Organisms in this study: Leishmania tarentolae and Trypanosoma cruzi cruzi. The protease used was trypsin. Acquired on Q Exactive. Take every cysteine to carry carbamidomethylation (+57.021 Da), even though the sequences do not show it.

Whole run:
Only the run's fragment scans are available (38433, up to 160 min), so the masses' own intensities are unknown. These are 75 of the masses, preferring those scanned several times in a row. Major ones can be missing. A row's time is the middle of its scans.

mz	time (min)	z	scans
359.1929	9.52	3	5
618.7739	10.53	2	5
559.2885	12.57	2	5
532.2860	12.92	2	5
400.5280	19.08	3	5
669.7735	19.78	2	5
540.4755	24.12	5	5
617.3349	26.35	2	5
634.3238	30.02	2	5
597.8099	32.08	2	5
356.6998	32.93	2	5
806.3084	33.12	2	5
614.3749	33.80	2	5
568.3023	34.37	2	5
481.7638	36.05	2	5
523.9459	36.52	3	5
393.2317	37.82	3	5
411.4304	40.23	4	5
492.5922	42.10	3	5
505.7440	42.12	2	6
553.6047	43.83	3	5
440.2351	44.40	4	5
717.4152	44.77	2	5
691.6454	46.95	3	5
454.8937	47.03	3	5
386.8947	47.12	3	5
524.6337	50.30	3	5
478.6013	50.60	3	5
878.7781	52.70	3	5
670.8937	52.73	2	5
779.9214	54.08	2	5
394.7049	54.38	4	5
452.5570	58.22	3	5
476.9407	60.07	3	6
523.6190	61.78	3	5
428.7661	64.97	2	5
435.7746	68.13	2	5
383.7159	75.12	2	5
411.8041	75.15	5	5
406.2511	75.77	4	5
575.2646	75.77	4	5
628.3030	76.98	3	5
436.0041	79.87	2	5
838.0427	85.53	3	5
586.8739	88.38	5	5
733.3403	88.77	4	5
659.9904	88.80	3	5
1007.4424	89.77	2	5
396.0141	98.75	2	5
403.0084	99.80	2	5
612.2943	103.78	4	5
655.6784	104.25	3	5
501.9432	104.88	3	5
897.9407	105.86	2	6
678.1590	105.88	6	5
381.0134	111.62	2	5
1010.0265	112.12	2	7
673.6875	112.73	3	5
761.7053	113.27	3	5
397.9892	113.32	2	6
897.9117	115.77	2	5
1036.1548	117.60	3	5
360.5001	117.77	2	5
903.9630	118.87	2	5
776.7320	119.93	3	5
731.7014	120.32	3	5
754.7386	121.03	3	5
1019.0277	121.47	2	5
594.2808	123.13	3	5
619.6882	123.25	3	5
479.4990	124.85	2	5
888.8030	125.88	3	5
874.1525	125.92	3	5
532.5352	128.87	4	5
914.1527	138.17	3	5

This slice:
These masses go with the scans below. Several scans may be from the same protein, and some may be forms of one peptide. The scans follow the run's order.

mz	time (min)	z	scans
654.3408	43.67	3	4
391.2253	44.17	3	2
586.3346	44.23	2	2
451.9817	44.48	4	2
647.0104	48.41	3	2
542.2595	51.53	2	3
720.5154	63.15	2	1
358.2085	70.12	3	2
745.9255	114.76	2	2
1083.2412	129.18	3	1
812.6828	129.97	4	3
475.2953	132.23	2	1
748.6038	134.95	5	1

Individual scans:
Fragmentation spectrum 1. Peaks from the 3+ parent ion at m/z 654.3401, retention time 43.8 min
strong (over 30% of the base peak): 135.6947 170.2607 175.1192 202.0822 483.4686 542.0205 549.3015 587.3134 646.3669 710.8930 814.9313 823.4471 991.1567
Peak annotations:
mz,ion
175.1192,y1 +R
646.3669,y11++
710.8930,y12++ +E
823.4471,y14++ +PQ
549.3015,y14+++
587.3134,y15+++ +N
202.0822,b2 +SN
814.9313,y14-NH3++
ID: SNNPQESHPAARVELRR
Reliability: 90%

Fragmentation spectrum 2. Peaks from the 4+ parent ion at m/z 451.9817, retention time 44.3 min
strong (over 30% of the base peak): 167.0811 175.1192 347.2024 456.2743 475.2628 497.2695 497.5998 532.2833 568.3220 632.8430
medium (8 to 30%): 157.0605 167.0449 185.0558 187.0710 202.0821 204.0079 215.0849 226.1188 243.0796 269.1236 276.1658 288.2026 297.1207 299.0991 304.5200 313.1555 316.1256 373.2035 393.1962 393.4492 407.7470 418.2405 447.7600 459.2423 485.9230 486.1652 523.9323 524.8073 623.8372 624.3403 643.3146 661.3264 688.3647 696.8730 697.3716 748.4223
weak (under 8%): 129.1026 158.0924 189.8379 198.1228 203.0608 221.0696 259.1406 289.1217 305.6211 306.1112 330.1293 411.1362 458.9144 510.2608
Compared with scan 1, the neutral mass is about 156.10 Da lighter. The peaks in common include scan 1's b2 and y1. Moved by the same mass, divided by the ion's charge: scan 1's y11++ to 568.3220 (y10++ here), y12++ to 632.8430 (y11++ here), y14+++ to 497.2695 (y13+++ here).
Peak annotations:
mz,ion
175.1192,y1 +R
288.2026,y2 +L
407.7470,y7++
456.2743,y8++ +P
304.5200,y8+++
524.8073,y9++ +H
568.3220,y10++ +S
632.8430,y11++ +E
696.8730,y12++ +Q
497.2695,y13+++ +P
373.2035,y13++++
202.0821,b2 +SN
316.1256,b3 +N
158.0924,y1-NH3
447.7600,y8-NH3++
623.8372,y11-H2O++
688.3647,y12-NH3++
185.0558,b2-NH3
299.0991,b3-NH3
497.5998,y13+++ M+1
624.3403,y11-H2O++ M+1
697.3716,y12++ M+1
ID: SNNPQESHPAARVELR
Reliability: 99%

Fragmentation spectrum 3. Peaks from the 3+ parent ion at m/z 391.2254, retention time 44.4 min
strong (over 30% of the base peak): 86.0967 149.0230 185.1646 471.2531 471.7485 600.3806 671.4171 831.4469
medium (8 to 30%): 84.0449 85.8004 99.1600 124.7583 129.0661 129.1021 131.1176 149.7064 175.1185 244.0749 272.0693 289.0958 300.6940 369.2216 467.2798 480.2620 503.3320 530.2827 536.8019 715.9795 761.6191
Peak annotations:
mz,ion
175.1185,y1 +R
503.3320,y4 +SKL
600.3806,y5 +P
300.6940,y5++
671.4171,y6 +A
831.4469,y7 +C
480.2620,y8++ +Q
536.8019,y9++ +L
471.2531,y8-H2O++
471.7485,y8-NH3++
185.1646,a2
289.0958,int. QC
84.0449,Imm-Q-NH3
86.0967,Imm-L/I
ID: VLQCAPSKLR
Reliability: 99%

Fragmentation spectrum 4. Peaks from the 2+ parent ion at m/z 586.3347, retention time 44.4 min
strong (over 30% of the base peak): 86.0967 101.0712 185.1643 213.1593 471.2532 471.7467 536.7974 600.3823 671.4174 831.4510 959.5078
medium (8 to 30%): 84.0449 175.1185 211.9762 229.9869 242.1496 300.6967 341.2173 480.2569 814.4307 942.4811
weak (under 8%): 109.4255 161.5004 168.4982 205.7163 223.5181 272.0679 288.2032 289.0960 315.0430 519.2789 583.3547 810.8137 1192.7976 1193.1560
The same neutral mass as scan 3, in a different charge state and at about the same time. Recurring here: scan 3's y1, y5, y5++, y6, y7, y8++ and y9++.
Peak annotations:
mz,ion
175.1185,y1 +R
288.2032,y2 +L
600.3823,y5 +PSK
300.6967,y5++
671.4174,y6 +A
831.4510,y7 +C
959.5078,y8 +Q
480.2569,y8++
536.7974,y9++ +L
213.1593,b2 +VL
341.2173,b3 +Q
583.3547,y5-NH3
942.4811,y8-NH3
471.2532,y8-H2O++
471.7467,y8-NH3++
185.1643,a2
242.1496,int. LQ
289.0960,int. QC
84.0449,Imm-Q-NH3
86.0967,Imm-L/I
101.0712,Imm-Q
ID: VLQCAPSKLR
Reliability: 99%

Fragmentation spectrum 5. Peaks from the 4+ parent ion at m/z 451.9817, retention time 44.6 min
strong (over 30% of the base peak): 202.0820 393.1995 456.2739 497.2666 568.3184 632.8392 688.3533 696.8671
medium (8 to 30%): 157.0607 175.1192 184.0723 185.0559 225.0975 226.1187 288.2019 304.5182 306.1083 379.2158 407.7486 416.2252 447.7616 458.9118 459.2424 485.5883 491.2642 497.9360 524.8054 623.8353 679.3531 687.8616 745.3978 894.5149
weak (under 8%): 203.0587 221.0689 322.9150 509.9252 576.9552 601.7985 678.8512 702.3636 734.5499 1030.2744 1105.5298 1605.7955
The same precursor as scan 2 and at about the same time. Recurring here: that scan's y7++, y8++, y8+++, y9++, y10++, y11++, y12++ and y13+++.
Peak annotations:
mz,ion
175.1192,y1 +R
288.2019,y2 +L
407.7486,y7++
456.2739,y8++ +P
304.5182,y8+++
524.8054,y9++ +H
568.3184,y10++ +S
379.2158,y10+++
632.8392,y11++ +E
696.8671,y12++ +Q
745.3978,y13++ +P
497.2666,y13+++
202.0820,b2 +SN
894.5149,y8-NH3
447.7616,y8-NH3++
623.8353,y11-H2O++
687.8616,y12-H2O++
688.3533,y12-NH3++
184.0723,b2-H2O
185.0559,b2-NH3
225.0975,int. SH
226.1187,int. PQ
ID: SNNPQESHPAARVELR
Reliability: 99%

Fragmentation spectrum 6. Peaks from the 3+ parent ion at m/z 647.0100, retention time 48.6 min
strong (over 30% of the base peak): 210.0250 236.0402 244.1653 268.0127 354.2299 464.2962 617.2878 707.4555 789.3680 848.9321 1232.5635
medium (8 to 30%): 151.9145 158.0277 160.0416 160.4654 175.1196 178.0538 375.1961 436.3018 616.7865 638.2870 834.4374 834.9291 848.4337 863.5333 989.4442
Peak annotations:
mz,ion
244.1653,y2 +PK
707.4555,y6
354.2299,y6++
789.3680,b8
989.4442,b10 +AE
1232.5635,b12 +KD
616.7865,b12++
848.4337,b16++
464.2962,int. PRPI
848.9321,b16++ M+1
ID: ANAFRGGDAEKDPRPIPK
Reliability: 60%

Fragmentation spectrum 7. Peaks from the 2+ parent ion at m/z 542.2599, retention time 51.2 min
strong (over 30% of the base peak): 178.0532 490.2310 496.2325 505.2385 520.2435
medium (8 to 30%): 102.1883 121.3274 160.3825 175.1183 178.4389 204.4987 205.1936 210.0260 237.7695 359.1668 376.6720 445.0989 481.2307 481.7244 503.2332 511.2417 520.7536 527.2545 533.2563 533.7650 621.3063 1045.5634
Peak annotations: none made
ID: unidentified

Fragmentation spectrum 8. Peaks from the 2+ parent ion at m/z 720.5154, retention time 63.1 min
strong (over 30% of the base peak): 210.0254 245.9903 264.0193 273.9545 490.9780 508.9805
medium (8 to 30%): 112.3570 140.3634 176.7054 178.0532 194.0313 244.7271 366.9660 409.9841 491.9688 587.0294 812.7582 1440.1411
Peak annotations: none made
ID: not identified

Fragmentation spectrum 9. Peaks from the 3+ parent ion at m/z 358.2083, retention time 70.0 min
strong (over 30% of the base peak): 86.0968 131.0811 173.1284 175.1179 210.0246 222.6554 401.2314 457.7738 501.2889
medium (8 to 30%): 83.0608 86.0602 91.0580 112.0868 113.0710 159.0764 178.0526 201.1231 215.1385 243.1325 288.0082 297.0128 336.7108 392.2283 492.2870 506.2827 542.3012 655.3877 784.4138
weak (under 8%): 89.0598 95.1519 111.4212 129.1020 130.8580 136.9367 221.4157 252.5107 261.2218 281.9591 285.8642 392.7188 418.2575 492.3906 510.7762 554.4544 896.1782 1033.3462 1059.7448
Peak annotations:
mz,ion
175.1179,y1 +R
222.6554,y3++ +RI
336.7108,y5++ +LD
401.2314,y6++ +E
457.7738,y7++ +L
501.2889,y8++ +S
159.0764,b2 +AS
542.3012,y4-NH3
655.3877,y5-NH3
392.2283,y6-H2O++
392.7188,y6-NH3++
492.2870,y8-H2O++
131.0811,a2
173.1284,int. SL-CO
201.1231,int. SL
215.1385,int. LE-CO
243.1325,int. LE
86.0968,Imm-L/I
112.0868,Imm-R-NH3
ID: ASLELDRIR
Reliability: 99%

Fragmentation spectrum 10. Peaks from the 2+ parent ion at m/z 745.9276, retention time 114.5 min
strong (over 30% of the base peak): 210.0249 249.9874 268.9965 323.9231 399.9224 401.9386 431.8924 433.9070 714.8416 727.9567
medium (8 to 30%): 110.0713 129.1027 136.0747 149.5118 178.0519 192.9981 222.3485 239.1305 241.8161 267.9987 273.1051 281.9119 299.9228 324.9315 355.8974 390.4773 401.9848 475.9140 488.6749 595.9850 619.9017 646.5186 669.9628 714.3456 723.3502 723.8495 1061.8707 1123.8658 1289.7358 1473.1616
Peak annotations: none made
ID: no peptide assigned

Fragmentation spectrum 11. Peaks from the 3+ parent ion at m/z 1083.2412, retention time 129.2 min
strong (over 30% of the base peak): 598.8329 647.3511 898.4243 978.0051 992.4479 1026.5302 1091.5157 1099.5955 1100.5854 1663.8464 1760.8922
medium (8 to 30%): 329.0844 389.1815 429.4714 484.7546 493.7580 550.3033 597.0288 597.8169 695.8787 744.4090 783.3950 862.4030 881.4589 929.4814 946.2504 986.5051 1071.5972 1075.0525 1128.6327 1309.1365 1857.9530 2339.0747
Peak annotations:
mz,ion
992.4479,y8
1091.5157,y9 +V
1663.8464,y14
1760.8922,y15 +P
1857.9530,y16 +P
929.4814,y16++
978.0051,y17++ +P
1026.5302,y18++ +P
1075.0525,y19++ +P
986.5051,b9
493.7580,b9++
1099.5955,b10 +I
550.3033,b10++
598.8329,b11++ +P
647.3511,b12++ +P
695.8787,b13++ +P
744.4090,b14++ +P
1128.6327,b21++
484.7546,b9-H2O++
1071.5972,a10
ID: AVVELCASRIPPPPPPVFTKVPEEAYMPR
Reliability: 90%

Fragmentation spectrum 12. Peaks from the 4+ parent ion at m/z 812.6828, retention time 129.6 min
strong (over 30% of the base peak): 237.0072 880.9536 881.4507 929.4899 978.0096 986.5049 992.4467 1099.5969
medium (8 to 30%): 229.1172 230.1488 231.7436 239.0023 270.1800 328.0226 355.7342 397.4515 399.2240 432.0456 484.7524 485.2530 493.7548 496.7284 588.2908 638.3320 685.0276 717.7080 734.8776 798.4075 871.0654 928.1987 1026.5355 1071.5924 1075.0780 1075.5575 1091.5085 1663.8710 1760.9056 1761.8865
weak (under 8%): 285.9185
The same neutral mass as scan 11, at another charge and at about the same time. Recurring here: scan 11's b10, y8, y9, y14, y15, y16++, y17++ and y18++.
Peak annotations:
mz,ion
992.4467,y8
496.7284,y8++
1091.5085,y9 +V
1663.8710,y14
1760.9056,y15 +P
880.9536,y15++
929.4899,y16++ +P
978.0096,y17++ +P
1026.5355,y18++ +P
1075.0780,y19++ +P
270.1800,b3 +AVV
399.2240,b4 +E
986.5049,b9
493.7548,b9++
1099.5969,b10 +I
484.7524,b9-H2O++
485.2530,b9-NH3++
1071.5924,a10
229.1172,int. VE
230.1488,int. TK
881.4507,y15++ M+1
ID: AVVELCASRIPPPPPPVFTKVPEEAYMPR
Reliability: 90%

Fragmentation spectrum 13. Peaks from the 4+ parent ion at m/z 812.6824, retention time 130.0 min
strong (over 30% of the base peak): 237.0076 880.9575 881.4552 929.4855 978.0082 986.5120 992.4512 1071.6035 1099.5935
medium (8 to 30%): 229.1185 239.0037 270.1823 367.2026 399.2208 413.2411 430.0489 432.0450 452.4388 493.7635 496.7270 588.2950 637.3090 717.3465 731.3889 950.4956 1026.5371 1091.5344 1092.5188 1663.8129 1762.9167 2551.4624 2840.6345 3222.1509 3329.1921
The same neutral mass as scan 11, at another charge. Recurring here: that scan's b9, b9++, b10, y8, y9, y16++, y17++ and y18++.
Peak annotations:
mz,ion
637.3090,y5
992.4512,y8 +PEE
496.7270,y8++
1091.5344,y9 +V
880.9575,y15++
929.4855,y16++ +P
978.0082,y17++ +P
1026.5371,y18++ +P
950.4956,y25+++
270.1823,b3 +AVV
399.2208,b4 +E
986.5120,b9
493.7635,b9++
1099.5935,b10 +I
1071.6035,a10
229.1185,int. VE
881.4552,y15++ M+1
ID: AVVELCASRIPPPPPPVFTKVPEEAYMPR
Reliability: 90%

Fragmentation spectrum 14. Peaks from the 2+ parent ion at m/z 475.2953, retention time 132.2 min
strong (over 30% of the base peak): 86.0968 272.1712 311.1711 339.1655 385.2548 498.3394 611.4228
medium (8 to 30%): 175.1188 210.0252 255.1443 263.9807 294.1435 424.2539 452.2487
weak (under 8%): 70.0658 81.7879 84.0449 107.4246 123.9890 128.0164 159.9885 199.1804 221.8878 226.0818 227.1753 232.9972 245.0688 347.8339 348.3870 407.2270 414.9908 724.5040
Peak annotations:
mz,ion
175.1188,y1 +R
272.1712,y2 +P
385.2548,y3 +L
498.3394,y4 +L
611.4228,y5 +L
724.5040,y6 +I
226.0818,b2 +[Gln->pyro-Glu]-QN
339.1655,b3 +I
452.2487,b4 +L
255.1443,y2-NH3
84.0449,a1
311.1711,a3
424.2539,a4
199.1804,int. IL-CO
227.1753,int. IL
70.0658,Imm-P
86.0968,Imm-L/I
ID: [Gln->pyro-Glu]-QNILLLPR
Reliability: 99%

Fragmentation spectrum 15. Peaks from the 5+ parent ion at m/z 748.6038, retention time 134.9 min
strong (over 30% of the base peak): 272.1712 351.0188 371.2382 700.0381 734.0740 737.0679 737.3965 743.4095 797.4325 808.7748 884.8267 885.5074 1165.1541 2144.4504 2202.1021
Peak annotations: none made
ID: unassigned

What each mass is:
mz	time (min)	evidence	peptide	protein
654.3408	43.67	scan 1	SNNPQESHPAARVELRR	Uncharacterized protein (A0A2V2WQN1)
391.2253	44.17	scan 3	VLQCAPSKLR	Uncharacterized protein (A0A2V2WQN1)
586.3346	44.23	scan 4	VLQCAPSKLR	Uncharacterized protein (A0A2V2WQN1)
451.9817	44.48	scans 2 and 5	SNNPQESHPAARVELR	Uncharacterized protein (A0A2V2WQN1)
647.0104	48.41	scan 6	ANAFRGGDAEKDPRPIPK (uncertain)	Uncharacterized protein (A0A2V2X6Z1), if the peptide is right
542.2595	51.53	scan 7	unlabelled	-
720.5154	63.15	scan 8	unlabelled	-
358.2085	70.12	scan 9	ASLELDRIR	Uncharacterized protein (A0A2V2WQN1)
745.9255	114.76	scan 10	unlabelled	-
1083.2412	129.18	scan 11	AVVELCASRIPPPPPPVFTKVPEEAYMPR	Uncharacterized protein (A0A2V2WQN1)
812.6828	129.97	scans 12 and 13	AVVELCASRIPPPPPPVFTKVPEEAYMPR	Uncharacterized protein (A0A2V2WQN1)
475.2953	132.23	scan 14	[Gln->pyro-Glu]-QNILLLPR	Uncharacterized protein (A0A2V2WQN1)
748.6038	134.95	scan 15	unlabelled	-

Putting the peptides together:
- Scans 1, 2, 3, 4, 5, 9, 11, 12, 13 and 14: 6 peptides of Uncharacterized protein (C3747_85g226, A0A2V2WQN1, Trypanosoma cruzi). These scans cover residues 13-21, 87-94, 109-154 and 159-168 of its 194 residues.